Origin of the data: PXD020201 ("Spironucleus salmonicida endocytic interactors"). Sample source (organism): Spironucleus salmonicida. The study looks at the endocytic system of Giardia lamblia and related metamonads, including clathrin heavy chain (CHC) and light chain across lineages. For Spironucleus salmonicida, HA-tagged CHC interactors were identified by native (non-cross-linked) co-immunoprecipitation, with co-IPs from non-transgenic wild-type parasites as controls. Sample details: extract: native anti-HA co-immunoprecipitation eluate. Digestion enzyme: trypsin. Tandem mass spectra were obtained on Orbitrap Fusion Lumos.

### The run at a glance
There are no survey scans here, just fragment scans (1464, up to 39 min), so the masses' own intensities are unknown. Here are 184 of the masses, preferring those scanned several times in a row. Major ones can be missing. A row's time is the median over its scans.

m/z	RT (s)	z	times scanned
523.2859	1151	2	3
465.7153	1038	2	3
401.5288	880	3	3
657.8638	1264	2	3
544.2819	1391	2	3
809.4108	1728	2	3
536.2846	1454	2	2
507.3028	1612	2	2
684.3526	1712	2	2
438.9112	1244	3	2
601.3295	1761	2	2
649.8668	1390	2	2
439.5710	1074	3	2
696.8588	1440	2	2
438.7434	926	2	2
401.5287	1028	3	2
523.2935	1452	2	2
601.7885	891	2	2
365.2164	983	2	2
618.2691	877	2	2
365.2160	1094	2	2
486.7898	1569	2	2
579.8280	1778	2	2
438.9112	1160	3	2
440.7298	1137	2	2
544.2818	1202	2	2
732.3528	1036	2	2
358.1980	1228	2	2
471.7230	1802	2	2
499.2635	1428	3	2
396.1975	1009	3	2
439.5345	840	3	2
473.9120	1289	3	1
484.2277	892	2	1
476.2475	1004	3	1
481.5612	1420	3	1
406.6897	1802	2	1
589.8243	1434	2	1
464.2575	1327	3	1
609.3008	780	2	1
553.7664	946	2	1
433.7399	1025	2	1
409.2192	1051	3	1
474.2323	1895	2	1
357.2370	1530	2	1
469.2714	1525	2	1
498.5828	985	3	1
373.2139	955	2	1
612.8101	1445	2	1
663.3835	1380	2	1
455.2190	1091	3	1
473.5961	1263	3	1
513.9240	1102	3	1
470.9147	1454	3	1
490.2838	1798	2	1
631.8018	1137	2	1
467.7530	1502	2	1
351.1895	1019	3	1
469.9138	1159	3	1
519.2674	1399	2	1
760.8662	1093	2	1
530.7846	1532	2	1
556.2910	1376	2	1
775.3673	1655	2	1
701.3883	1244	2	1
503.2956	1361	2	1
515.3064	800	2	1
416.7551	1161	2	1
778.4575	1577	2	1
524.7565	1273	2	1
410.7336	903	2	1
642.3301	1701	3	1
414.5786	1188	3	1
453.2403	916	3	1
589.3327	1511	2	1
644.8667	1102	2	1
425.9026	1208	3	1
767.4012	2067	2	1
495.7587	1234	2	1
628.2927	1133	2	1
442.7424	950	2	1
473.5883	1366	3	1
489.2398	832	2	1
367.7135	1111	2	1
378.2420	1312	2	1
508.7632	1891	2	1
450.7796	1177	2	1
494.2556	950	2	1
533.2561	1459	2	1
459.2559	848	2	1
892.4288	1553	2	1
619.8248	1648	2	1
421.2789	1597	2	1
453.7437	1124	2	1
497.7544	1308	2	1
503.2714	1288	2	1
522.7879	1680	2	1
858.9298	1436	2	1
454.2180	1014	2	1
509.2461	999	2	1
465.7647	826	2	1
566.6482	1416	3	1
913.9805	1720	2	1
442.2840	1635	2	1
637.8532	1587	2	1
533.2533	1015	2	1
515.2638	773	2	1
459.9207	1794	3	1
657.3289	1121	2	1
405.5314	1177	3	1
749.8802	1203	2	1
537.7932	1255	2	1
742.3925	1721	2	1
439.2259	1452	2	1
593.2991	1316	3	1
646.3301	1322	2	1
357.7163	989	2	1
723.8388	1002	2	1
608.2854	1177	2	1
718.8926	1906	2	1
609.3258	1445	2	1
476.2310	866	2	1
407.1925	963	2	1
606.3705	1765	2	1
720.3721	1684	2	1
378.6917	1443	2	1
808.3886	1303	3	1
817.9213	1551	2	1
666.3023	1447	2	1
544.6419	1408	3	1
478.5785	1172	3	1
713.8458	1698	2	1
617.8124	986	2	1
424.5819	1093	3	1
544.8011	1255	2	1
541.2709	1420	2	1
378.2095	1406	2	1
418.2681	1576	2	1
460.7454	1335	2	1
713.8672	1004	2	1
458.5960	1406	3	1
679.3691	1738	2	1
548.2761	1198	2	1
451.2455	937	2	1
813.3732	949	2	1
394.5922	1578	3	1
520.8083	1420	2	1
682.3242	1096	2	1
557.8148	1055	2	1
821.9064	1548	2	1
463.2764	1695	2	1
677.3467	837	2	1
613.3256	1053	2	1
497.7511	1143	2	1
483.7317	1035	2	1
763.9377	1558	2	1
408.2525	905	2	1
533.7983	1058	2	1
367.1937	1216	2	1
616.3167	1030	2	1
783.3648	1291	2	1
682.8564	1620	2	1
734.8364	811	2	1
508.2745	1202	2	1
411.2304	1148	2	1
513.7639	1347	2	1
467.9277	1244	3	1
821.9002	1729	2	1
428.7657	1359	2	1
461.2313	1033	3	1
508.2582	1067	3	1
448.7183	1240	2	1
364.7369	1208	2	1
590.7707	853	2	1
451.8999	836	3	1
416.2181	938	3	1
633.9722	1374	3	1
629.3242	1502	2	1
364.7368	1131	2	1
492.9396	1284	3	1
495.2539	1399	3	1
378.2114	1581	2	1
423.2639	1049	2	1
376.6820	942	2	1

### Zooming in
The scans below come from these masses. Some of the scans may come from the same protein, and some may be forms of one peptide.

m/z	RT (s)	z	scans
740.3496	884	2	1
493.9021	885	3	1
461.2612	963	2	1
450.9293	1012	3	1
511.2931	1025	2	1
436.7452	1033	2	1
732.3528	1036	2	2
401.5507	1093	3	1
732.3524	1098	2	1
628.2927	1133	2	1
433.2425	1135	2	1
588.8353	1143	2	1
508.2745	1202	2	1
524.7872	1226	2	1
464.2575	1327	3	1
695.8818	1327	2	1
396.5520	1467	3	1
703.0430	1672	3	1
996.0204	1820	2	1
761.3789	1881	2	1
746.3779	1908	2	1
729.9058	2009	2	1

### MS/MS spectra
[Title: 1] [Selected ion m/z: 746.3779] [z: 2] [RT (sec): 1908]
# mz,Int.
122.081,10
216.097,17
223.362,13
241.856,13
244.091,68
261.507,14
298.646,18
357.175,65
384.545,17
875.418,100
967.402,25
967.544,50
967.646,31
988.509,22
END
Peptide: NEIFLPGEWTTGK
Certainty: strong, 90%
From: TCP-1 chaperonin subunit alpha (SS50377_12985, V6M1G6)
Peak identities:
875.418 → y8+
988.509 → y9+
244.091 → b2+
357.175 → b3+
216.097 → a2+

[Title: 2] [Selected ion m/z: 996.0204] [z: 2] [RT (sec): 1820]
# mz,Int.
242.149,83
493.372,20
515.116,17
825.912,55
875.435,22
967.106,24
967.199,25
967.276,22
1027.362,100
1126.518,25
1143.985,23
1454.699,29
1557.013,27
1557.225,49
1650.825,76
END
Peptide: LQVPVSQLSDEDLYSVAK
Certainty: weak, 60%
From: TCP-1 chaperonin subunit alpha (SS50377_12985, V6M1G6), if the peptide is right
Peak identities:
1126.518 → y10+
1454.699 → y13+
1650.825 → y15+
825.912 → y15++
875.435 → y16++
242.149 → b2+

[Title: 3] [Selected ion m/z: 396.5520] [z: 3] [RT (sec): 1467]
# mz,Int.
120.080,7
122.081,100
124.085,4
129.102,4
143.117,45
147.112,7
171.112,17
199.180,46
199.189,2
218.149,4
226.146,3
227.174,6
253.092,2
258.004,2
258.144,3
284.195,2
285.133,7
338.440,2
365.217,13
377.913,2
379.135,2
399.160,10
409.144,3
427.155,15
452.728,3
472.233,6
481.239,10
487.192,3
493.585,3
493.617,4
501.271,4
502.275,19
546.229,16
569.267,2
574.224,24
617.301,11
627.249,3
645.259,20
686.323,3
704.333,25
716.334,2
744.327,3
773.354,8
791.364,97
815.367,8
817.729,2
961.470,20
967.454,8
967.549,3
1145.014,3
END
Peptide: IIGLSSDHFAK
Certainty: very strong, 99%
From: TCP-1 chaperonin subunit alpha (SS50377_12985, V6M1G6)
Peak identities:
147.112 → y1+
218.149 → y2+
365.217 → y3+
502.275 → y4+
617.301 → y5+
704.333 → y6+
791.364 → y7+
452.728 → y8++
961.470 → y9+
481.239 → y9++
227.174 → b2+
284.195 → b3+
129.102 → y1-H2O+
686.323 → y6-H2O+
773.354 → y7-H2O+
472.233 → y9-H2O++
199.180 → a2+
143.117 → IG-CO internal
171.112 → IG internal
253.092 → DH internal
258.144 → GLS internal
285.133 → HF internal
427.155 → SSDH internal
487.192 → SDHF internal
120.080 → imm(F)

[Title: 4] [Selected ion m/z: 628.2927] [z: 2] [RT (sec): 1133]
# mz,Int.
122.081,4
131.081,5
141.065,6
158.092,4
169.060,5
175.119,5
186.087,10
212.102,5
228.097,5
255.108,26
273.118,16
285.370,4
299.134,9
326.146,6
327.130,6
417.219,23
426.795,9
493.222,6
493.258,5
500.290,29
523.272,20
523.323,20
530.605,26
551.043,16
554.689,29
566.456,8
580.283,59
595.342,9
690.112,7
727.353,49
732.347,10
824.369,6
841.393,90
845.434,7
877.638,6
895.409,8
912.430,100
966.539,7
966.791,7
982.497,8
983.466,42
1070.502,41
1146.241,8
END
Peptide: ANSAANFYNQR
Certainty: very strong, 99%
From: Galactokinase (SS50377_19102, V6LCI3)
Peak identities:
175.119 → y1+
417.219 → y3+
580.283 → y4+
727.353 → y5+
841.393 → y6+
912.430 → y7+
983.466 → y8+
1070.502 → y9+
186.087 → b2+
273.118 → b3+
824.369 → y6-NH3+
895.409 → y7-NH3+
169.060 → b2-NH3+
255.108 → b3-H2O+
326.146 → b4-H2O+
327.130 → b4-NH3+
158.092 → a2+

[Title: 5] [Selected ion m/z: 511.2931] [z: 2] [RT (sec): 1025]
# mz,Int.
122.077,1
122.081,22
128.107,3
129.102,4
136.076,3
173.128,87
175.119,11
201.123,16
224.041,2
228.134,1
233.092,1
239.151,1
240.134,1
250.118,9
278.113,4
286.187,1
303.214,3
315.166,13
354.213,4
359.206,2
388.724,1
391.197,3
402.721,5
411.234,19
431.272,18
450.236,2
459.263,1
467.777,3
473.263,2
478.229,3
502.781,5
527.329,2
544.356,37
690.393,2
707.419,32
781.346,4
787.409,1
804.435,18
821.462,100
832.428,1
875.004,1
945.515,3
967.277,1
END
Peptide: SINYIQKR
Certainty: very strong, 99%
From: TCP-1 chaperonin subunit alpha (SS50377_12985, V6M1G6)
Peak identities:
175.119 → y1+
303.214 → y2+
431.272 → y3+
544.356 → y4+
707.419 → y5+
354.213 → y5++
821.462 → y6+
411.234 → y6++
467.777 → y7++
201.123 → b2+
315.166 → b3+
478.229 → b4+
286.187 → y2-NH3+
527.329 → y4-NH3+
690.393 → y5-NH3+
804.435 → y6-NH3+
402.721 → y6-NH3++
459.263 → y7-NH3++
173.128 → a2+
450.236 → a4+
502.781 → precursor-NH3++
228.134 → IN internal
250.118 → NY-CO internal
278.113 → NY internal
391.197 → INY internal
136.076 → imm(Y)

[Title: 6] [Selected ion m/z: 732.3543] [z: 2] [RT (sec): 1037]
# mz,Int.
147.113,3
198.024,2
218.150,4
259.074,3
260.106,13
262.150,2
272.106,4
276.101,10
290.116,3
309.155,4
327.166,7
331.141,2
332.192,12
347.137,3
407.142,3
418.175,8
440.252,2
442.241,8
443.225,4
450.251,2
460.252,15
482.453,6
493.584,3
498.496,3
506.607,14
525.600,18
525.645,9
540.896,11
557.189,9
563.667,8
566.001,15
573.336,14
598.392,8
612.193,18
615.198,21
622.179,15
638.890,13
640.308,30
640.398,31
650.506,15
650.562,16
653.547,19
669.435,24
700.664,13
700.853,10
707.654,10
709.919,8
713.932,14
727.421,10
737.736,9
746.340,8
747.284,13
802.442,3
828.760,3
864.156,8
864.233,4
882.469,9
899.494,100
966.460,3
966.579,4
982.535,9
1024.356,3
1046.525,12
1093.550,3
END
Peptide: ASMQM(+15.99)PTQIQNAK
Certainty: very strong, 99%
From: TCP-1 chaperonin subunit alpha (SS50377_12985, V6M1G6)
Peak identities:
147.113 → y1+
218.150 → y2+
332.192 → y3+
460.252 → y4+
573.336 → y5+
802.442 → y7+
899.494 → y8+
450.251 → y8++
1046.525 → y9+
290.116 → b3+
418.175 → b4+
442.241 → y4-H2O+
443.225 → y4-NH3+
882.469 → y8-NH3+
982.535 → y9-CH4SO+
272.106 → b3-H2O+
309.155 → PTQ-H2O internal
327.166 → PTQ internal
347.137 → SMQ internal
407.142 → MQM(+15.99) internal
440.252 → PTQI internal

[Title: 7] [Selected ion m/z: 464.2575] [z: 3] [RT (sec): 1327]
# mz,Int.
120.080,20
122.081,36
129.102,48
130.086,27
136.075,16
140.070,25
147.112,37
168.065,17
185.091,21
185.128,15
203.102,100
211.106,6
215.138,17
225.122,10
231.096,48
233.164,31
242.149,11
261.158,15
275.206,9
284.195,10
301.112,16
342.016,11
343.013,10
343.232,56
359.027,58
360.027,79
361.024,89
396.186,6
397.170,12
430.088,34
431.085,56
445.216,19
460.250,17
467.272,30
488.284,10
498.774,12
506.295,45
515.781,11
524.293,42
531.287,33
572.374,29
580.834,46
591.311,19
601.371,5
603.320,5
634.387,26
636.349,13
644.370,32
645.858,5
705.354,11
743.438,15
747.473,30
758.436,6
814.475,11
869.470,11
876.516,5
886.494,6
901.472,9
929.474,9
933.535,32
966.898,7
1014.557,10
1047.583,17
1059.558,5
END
Peptide: TELNGEIKYPVK
Certainty: very strong, 99%
From: TCP-1 chaperonin subunit alpha (SS50377_12985, V6M1G6)
Peak identities:
147.112 → y1+
343.232 → y3+
506.295 → y4+
634.387 → y5+
747.473 → y6+
876.516 → y7+
933.535 → y8+
467.272 → y8++
1047.583 → y9+
524.293 → y9++
580.834 → y10++
231.096 → b2+
129.102 → y1-H2O+
130.086 → y1-NH3+
488.284 → y4-H2O+
515.781 → y9-NH3++
636.349 → y11-H2O++
203.102 → a2+
301.112 → NGE internal
136.075 → imm(Y)

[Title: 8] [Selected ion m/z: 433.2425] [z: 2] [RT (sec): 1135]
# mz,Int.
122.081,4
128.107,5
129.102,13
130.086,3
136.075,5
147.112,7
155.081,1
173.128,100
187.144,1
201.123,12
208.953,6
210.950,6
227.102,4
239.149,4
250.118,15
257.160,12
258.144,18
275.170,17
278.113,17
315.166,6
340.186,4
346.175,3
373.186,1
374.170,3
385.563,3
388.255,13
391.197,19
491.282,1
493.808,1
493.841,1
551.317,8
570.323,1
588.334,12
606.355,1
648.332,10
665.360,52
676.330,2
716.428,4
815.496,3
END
Compared with scan 5, the neutral mass is about 156.10 Da lighter. Shared peaks include scan 5's b2+ and b3+. Moved by the same mass: scan 5's y2+ to 147.112 (y1+ here), y3+ to 275.170 (y2+ here), y4+ to 388.255 (y3+ here), y5+ to 551.317 (y4+ here), y6+ to 665.360 (y5+ here).
Peptide: SINYIQK
Certainty: strong, 90%
From: TCP-1 chaperonin subunit alpha (SS50377_12985, V6M1G6)
Peak identities:
147.112 → y1+
275.170 → y2+
388.255 → y3+
551.317 → y4+
665.360 → y5+
201.123 → b2+
315.166 → b3+
129.102 → y1-H2O+
130.086 → y1-NH3+
257.160 → y2-H2O+
258.144 → y2-NH3+
648.332 → y5-NH3+
173.128 → a2+
250.118 → NY-CO internal
278.113 → NY internal
391.197 → INY internal
136.075 → imm(Y)

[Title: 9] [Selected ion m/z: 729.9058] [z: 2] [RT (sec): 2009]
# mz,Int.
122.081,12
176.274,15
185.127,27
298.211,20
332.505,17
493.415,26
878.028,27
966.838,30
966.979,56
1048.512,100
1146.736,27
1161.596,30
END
Peptide: IALLDFNLQQQR
Certainty: strong, 90%
From: TCP-1 chaperonin subunit alpha (SS50377_12985, V6M1G6)
Peak identities:
1048.512 → y8+
1161.596 → y9+
185.127 → b2+
298.211 → b3+

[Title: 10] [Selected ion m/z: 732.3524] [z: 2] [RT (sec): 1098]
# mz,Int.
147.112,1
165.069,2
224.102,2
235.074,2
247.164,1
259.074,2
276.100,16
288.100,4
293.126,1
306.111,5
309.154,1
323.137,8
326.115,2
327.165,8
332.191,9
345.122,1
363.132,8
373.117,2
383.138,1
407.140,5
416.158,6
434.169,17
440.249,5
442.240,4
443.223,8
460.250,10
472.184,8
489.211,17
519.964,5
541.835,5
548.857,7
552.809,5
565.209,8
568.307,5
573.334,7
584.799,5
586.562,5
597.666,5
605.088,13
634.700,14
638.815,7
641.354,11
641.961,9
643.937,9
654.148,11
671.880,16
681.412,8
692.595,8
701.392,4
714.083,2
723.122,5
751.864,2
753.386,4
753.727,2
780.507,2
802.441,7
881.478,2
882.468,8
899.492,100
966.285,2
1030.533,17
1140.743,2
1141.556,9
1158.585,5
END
The same precursor as scan 6. A modification may sit on another residue here, which would move the fragments between the two sites. Shared peaks include that scan's y1+, y3+, y4+, y5+, y7+ and y8+.
Peptide: ASM(+15.99)QMPTQIQNAK
Certainty: very strong, 99%
From: TCP-1 chaperonin subunit alpha (SS50377_12985, V6M1G6)
Peak identities:
147.112 → y1+
332.191 → y3+
460.250 → y4+
573.334 → y5+
701.392 → y6+
802.441 → y7+
899.492 → y8+
1030.533 → y9+
1158.585 → y10+
306.111 → b3+
434.169 → b4+
565.209 → b5+
442.240 → y4-H2O+
443.223 → y4-NH3+
881.478 → y8-H2O+
882.468 → y8-NH3+
1141.556 → y10-NH3+
288.100 → b3-H2O+
416.158 → b4-H2O+
235.074 → SM(+15.99) internal
276.100 → M(+15.99)Q internal
309.154 → PTQ-H2O internal
327.165 → PTQ internal
345.122 → SM(+15.99)Q-H2O internal
363.132 → SM(+15.99)Q internal
407.140 → M(+15.99)QM internal
440.249 → PTQI internal
568.307 → PTQIQ internal

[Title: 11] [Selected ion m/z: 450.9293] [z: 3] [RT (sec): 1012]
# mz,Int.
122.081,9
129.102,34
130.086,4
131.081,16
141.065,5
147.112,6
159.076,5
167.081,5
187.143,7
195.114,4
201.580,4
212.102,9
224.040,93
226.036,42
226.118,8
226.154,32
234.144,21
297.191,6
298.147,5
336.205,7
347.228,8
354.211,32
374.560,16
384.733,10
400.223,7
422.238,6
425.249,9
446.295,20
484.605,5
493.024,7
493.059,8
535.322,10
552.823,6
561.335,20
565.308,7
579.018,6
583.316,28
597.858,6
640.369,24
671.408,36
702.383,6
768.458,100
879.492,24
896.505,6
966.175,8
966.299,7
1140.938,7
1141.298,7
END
Peptide: ASAPKQPPQVISK
Certainty: very strong, 99%
From: FeFe-hydrogenase 1 (SS50377_12678, K7R8M5)
Peak identities:
147.112 → y1+
234.144 → y2+
347.228 → y3+
446.295 → y4+
671.408 → y6+
336.205 → y6++
768.458 → y7+
384.733 → y7++
561.335 → y10++
374.560 → y10+++
640.369 → y12++
159.076 → b2+
583.316 → b6+
129.102 → y1-H2O+
130.086 → y1-NH3+
879.492 → y8-NH3+
552.823 → y10-NH3++
141.065 → b2-H2O+
212.102 → b3-H2O+
565.308 → b6-H2O+
131.081 → a2+
195.114 → PP internal
226.118 → QP internal
226.154 → PK internal
297.191 → APK internal
354.211 → PKQ internal
422.238 → PPQV internal
425.249 → APKQ internal
535.322 → PPQVI internal

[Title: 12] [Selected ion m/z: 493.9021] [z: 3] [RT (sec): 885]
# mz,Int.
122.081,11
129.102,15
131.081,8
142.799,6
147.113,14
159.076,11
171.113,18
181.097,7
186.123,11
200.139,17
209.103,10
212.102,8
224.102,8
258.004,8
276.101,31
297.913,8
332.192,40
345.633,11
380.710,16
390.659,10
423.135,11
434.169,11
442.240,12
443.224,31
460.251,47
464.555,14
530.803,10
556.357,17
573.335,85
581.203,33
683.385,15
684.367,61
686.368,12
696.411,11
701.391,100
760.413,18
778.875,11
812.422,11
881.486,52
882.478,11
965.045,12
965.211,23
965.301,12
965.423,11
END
Relative to scan 6, the neutral mass is about 15.99 Da heavier. Shared peaks include scan 6's y1+, y3+, y4+ and y5+. Shifted by that mass: that scan's b4+ to 434.169.
Peptide: ASM(+15.99)QM(+15.99)PTQIQNAK
Certainty: very strong, 99%
From: TCP-1 chaperonin subunit alpha (SS50377_12985, V6M1G6)
Peak identities:
147.113 → y1+
332.192 → y3+
460.251 → y4+
573.335 → y5+
701.391 → y6+
159.076 → b2+
434.169 → b4+
581.203 → b5+
129.102 → y1-H2O+
200.139 → y2-H2O+
442.240 → y4-H2O+
443.224 → y4-NH3+
684.367 → y6-NH3+
881.486 → y8-H2O+
131.081 → a2+
276.101 → M(+15.99)Q internal
423.135 → M(+15.99)QM(+15.99) internal

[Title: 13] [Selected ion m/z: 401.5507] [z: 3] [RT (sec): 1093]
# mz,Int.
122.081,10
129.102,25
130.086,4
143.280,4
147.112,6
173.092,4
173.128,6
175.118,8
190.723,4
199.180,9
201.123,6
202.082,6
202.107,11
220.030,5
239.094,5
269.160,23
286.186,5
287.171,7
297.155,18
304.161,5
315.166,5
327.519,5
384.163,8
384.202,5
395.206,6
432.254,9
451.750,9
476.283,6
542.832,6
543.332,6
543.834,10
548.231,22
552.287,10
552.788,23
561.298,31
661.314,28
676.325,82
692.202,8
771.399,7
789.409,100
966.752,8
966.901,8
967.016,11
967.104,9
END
Peptide: VGGSIIDEERK
Certainty: very strong, 99%
From: Chaperonin 60 (SS50377_14834, K7RUJ0)
Peak identities:
147.112 → y1+
432.254 → y3+
561.298 → y4+
676.325 → y5+
789.409 → y6+
395.206 → y6++
451.750 → y7++
552.287 → y10++
130.086 → y1-NH3+
286.186 → y2-NH3+
129.102 → a2+
173.128 → SI-CO internal
201.123 → SI internal
202.082 → GGS internal
315.166 → GGSI internal

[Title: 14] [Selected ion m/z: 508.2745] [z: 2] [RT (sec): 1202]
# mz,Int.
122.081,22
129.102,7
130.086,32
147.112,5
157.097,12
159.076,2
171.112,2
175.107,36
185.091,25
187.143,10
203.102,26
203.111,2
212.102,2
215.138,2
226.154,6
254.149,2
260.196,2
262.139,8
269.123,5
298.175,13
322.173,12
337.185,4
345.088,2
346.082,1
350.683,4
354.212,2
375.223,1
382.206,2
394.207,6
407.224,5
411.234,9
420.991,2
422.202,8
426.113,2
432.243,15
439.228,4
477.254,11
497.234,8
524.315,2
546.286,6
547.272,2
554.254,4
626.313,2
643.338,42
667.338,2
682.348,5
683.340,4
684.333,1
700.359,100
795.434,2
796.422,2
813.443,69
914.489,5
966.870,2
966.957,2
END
Peptide: TTLGPNGLDK
Certainty: very strong, 99%
From: TCP-1 chaperonin subunit alpha (SS50377_12985, V6M1G6)
Peak identities:
147.112 → y1+
262.139 → y2+
375.223 → y3+
432.243 → y4+
546.286 → y5+
643.338 → y6+
322.173 → y6++
700.359 → y7+
350.683 → y7++
813.443 → y8+
407.224 → y8++
914.489 → y9+
203.102 → b2+
129.102 → y1-H2O+
130.086 → y1-NH3+
626.313 → y6-NH3+
682.348 → y7-H2O+
795.434 → y8-H2O+
796.422 → y8-NH3+
185.091 → b2-H2O+
298.175 → b3-H2O+
175.107 → a2+
171.112 → LG internal
187.143 → TL-CO internal
212.102 → PN internal
215.138 → TL internal
269.123 → GPN internal
382.206 → LGPN internal
497.234 → PNGLD internal

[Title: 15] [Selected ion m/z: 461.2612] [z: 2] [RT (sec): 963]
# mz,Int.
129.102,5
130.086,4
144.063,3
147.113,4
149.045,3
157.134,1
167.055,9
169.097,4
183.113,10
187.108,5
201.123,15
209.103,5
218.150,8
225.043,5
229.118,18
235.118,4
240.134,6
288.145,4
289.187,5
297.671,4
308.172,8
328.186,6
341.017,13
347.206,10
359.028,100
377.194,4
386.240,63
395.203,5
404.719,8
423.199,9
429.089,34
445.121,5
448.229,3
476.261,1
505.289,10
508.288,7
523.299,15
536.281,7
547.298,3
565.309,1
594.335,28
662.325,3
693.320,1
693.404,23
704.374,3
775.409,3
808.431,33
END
Peptide: LDVAHPAAK
Certainty: very strong, 99%
From: TCP-1 chaperonin subunit alpha (SS50377_12985, V6M1G6)
Peak identities:
147.113 → y1+
218.150 → y2+
289.187 → y3+
386.240 → y4+
523.299 → y5+
594.335 → y6+
297.671 → y6++
693.404 → y7+
347.206 → y7++
808.431 → y8+
404.719 → y8++
229.118 → b2+
328.186 → b3+
536.281 → b5+
704.374 → b7+
775.409 → b8+
129.102 → y1-H2O+
130.086 → y1-NH3+
201.123 → a2+
508.288 → a5+
169.097 → PA internal
209.103 → AH internal
235.118 → HP internal
240.134 → PAA internal
308.172 → VAH internal
377.194 → AHPA internal
423.199 → DVAH internal

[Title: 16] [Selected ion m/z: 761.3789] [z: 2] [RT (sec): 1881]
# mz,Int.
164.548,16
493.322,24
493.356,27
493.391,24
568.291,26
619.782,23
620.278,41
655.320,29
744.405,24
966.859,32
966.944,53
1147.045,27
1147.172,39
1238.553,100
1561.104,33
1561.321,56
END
Peptide: IAVPNDAWSMYVR
Certainty: strong, 85%
From: Galactokinase (SS50377_19102, V6LCI3)
Peak identities:
568.291 → y4+
655.320 → y5+
1238.553 → y10+
619.782 → y10++

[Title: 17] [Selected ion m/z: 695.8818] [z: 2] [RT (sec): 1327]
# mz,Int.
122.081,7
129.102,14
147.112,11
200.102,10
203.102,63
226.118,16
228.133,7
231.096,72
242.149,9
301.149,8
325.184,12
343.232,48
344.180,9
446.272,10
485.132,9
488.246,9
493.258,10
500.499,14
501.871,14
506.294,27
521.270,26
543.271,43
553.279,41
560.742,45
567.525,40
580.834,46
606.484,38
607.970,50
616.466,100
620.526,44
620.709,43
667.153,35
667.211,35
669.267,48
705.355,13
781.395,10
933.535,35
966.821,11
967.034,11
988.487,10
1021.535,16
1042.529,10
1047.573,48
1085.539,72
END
The same neutral mass as scan 7, at another charge and at about the same time. Shared peaks include that scan's b2+, y1+, y3+, y4+, y8+, y9+ and y10++.
Peptide: TELNGEIKYPVK
Certainty: very strong, 99%
From: TCP-1 chaperonin subunit alpha (SS50377_12985, V6M1G6)
Peak identities:
147.112 → y1+
343.232 → y3+
506.294 → y4+
933.535 → y8+
1047.573 → y9+
580.834 → y10++
231.096 → b2+
344.180 → b3+
129.102 → y1-H2O+
203.102 → a2+

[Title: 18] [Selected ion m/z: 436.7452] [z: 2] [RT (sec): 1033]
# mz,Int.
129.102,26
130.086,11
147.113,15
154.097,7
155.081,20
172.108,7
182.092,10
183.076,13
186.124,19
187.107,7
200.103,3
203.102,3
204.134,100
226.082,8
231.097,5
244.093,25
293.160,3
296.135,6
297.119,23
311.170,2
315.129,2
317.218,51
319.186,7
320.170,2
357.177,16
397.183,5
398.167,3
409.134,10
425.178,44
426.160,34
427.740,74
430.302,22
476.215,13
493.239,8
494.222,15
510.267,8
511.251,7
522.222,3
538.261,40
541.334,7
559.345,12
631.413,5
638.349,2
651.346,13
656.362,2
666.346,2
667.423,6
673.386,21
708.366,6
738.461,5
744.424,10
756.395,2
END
Peptide: QANEIIGK
Certainty: very strong, 99%
From: TCP-1 chaperonin subunit alpha (SS50377_12985, V6M1G6)
Peak identities:
147.113 → y1+
204.134 → y2+
317.218 → y3+
430.302 → y4+
559.345 → y5+
673.386 → y6+
744.424 → y7+
200.103 → b2+
129.102 → y1-H2O+
130.086 → y1-NH3+
186.124 → y2-H2O+
187.107 → y2-NH3+
541.334 → y5-H2O+
656.362 → y6-NH3+
182.092 → b2-H2O+
183.076 → b2-NH3+
296.135 → b3-H2O+
297.119 → b3-NH3+
425.178 → b4-H2O+
426.160 → b4-NH3+
538.261 → b5-H2O+
651.346 → b6-H2O+
708.366 → b7-H2O+
172.108 → a2+
427.740 → precursor-H2O++
226.082 → NE-H2O internal
244.093 → NE internal
315.129 → ANE internal
357.177 → NEI internal

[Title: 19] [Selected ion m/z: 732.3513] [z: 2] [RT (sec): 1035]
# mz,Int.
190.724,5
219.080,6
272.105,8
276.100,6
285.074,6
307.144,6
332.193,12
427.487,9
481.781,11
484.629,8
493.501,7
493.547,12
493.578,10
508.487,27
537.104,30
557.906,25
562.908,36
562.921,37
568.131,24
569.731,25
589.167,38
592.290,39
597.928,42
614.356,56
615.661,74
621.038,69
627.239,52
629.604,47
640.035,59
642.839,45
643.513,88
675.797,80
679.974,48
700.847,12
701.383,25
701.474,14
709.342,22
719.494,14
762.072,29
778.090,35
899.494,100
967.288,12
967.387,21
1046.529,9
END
The same precursor as scan 10. A modification may sit on another residue here, which would move the fragments between the two sites. Recurring here: that scan's y3+, y6+ and y8+.
Peptide: ASMQM(+15.99)PTQIQNAK
Certainty: strong, 90%
From: TCP-1 chaperonin subunit alpha (SS50377_12985, V6M1G6)
Peak identities:
332.193 → y3+
701.383 → y6+
899.494 → y8+
1046.529 → y9+
272.105 → b3-H2O+

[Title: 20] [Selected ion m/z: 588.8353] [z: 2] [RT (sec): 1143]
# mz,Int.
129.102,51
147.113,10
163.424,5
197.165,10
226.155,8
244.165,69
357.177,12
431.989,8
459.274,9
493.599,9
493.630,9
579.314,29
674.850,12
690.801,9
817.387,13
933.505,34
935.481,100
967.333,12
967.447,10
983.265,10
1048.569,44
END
Peptide: KINEIYTAPK
Certainty: very strong, 99%
From: Galactokinase (SS50377_19102, V6LCI3)
Peak identities:
147.113 → y1+
244.165 → y2+
579.314 → y5+
935.481 → y8+
1048.569 → y9+
933.505 → b8+
129.102 → y1-H2O+
226.155 → y2-H2O+
357.177 → INE internal

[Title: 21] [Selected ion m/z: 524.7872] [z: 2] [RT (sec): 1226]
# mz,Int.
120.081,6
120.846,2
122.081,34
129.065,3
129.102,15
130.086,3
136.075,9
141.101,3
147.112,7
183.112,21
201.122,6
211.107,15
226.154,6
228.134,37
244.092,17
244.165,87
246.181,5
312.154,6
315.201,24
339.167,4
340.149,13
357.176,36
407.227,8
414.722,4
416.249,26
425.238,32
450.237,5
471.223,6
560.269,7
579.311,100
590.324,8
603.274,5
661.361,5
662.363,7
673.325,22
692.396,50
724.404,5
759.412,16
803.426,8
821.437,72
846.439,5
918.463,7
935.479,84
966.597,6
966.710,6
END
Relative to scan 20, this peptide measures about 128.10 Da lighter. The peaks in common include that scan's y1+, y2+, y5+ and y8+.
Peptide: INEIYTAPK
Certainty: very strong, 99%
From: Galactokinase (SS50377_19102, V6LCI3)
Peak identities:
147.112 → y1+
244.165 → y2+
315.201 → y3+
416.249 → y4+
579.311 → y5+
692.396 → y6+
821.437 → y7+
935.479 → y8+
228.134 → b2+
357.176 → b3+
129.102 → y1-H2O+
130.086 → y1-NH3+
226.154 → y2-H2O+
803.426 → y7-H2O+
211.107 → b2-NH3+
339.167 → b3-H2O+
340.149 → b3-NH3+
244.092 → NE internal
136.075 → imm(Y)

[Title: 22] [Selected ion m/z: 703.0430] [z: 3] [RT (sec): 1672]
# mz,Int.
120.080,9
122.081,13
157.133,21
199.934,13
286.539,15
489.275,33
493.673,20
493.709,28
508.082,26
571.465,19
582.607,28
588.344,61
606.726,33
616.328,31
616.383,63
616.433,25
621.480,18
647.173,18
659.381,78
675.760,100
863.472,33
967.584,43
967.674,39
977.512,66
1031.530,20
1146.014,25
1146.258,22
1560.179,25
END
Peptide: AIGGSTKDTSLVNGFAVNVTR
Certainty: strong, 90%
From: TCP-1 chaperonin subunit alpha (SS50377_12985, V6M1G6)
Peak identities:
489.275 → y4+
588.344 → y5+
659.381 → y6+
863.472 → y8+
977.512 → y9+
1031.530 → b11+
157.133 → a2+
120.080 → imm(F)

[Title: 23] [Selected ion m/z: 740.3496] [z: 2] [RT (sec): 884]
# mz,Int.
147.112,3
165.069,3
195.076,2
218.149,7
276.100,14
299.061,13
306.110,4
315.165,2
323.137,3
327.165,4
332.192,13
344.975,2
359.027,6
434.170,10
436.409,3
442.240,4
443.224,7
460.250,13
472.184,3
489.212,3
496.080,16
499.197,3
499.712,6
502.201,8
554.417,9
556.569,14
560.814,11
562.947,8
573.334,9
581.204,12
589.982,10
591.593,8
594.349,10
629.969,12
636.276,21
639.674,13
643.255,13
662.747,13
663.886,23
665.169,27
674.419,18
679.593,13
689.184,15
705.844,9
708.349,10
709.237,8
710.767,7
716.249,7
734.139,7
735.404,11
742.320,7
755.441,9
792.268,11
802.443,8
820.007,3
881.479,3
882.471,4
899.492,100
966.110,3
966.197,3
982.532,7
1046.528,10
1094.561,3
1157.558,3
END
Same neutral mass as scan 12, at another charge and at about the same time. The peaks in common include scan 12's b4+, b5+, y1+, y3+, y4+ and y5+.
Peptide: ASM(+15.99)QM(+15.99)PTQIQNAK
Certainty: very strong, 99%
From: TCP-1 chaperonin subunit alpha (SS50377_12985, V6M1G6)
Peak identities:
147.112 → y1+
218.149 → y2+
332.192 → y3+
460.250 → y4+
573.334 → y5+
802.443 → y7+
899.492 → y8+
1046.528 → y9+
306.110 → b3+
434.170 → b4+
581.204 → b5+
315.165 → y3-NH3+
442.240 → y4-H2O+
443.224 → y4-NH3+
881.479 → y8-H2O+
882.471 → y8-NH3+
982.532 → y9-CH4SO+
1157.558 → y10-NH3+
708.349 → precursor-CH4SO++
327.165 → PTQ internal

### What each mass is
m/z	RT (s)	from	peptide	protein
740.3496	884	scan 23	ASM(+15.99)QM(+15.99)PTQIQNAK	TCP-1 chaperonin subunit alpha (V6M1G6)
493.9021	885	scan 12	ASM(+15.99)QM(+15.99)PTQIQNAK	TCP-1 chaperonin subunit alpha (V6M1G6)
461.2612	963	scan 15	LDVAHPAAK	TCP-1 chaperonin subunit alpha (V6M1G6)
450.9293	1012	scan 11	ASAPKQPPQVISK	FeFe-hydrogenase 1 (K7R8M5)
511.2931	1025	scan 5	SINYIQKR	TCP-1 chaperonin subunit alpha (V6M1G6)
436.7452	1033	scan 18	QANEIIGK	TCP-1 chaperonin subunit alpha (V6M1G6)
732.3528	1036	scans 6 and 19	ASMQM(+15.99)PTQIQNAK	TCP-1 chaperonin subunit alpha (V6M1G6)
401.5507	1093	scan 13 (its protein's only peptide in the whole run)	VGGSIIDEERK	Chaperonin 60 (K7RUJ0) (rests on one peptide)
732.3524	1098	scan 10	ASM(+15.99)QMPTQIQNAK	TCP-1 chaperonin subunit alpha (V6M1G6)
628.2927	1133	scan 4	ANSAANFYNQR	Galactokinase (V6LCI3)
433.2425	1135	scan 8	SINYIQK	TCP-1 chaperonin subunit alpha (V6M1G6)
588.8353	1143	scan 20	KINEIYTAPK	Galactokinase (V6LCI3)
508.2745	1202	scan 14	TTLGPNGLDK	TCP-1 chaperonin subunit alpha (V6M1G6)
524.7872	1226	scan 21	INEIYTAPK	Galactokinase (V6LCI3)
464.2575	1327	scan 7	TELNGEIKYPVK	TCP-1 chaperonin subunit alpha (V6M1G6)
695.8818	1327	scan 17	TELNGEIKYPVK	TCP-1 chaperonin subunit alpha (V6M1G6)
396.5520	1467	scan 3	IIGLSSDHFAK	TCP-1 chaperonin subunit alpha (V6M1G6)
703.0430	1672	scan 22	AIGGSTKDTSLVNGFAVNVTR	TCP-1 chaperonin subunit alpha (V6M1G6)
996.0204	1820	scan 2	LQVPVSQLSDEDLYSVAK (uncertain)	TCP-1 chaperonin subunit alpha (V6M1G6), if the peptide is right
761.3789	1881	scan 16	IAVPNDAWSMYVR	Galactokinase (V6LCI3)
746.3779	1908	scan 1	NEIFLPGEWTTGK	TCP-1 chaperonin subunit alpha (V6M1G6)
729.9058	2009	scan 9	IALLDFNLQQQR	TCP-1 chaperonin subunit alpha (V6M1G6)

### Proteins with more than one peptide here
- Scans 1, 3, 5, 6, 7, 8, 9, 10, 12, 14, 15, 17, 18, 19, 22 and 23: 11 peptides of TCP-1 chaperonin subunit alpha (SS50377_12985, V6M1G6). These scans cover residues 6-18, 37-46, 68-76, 106-113, 131-138, 163-173, 184-195 and 202-247 of its 546 residues. Scan 2 may belong here too.
- Scans 4, 16, 20 and 21: 4 peptides of Galactokinase (SS50377_19102, V6LCI3). These scans cover residues 3-12, 102-114 and 246-256 of its 489 residues.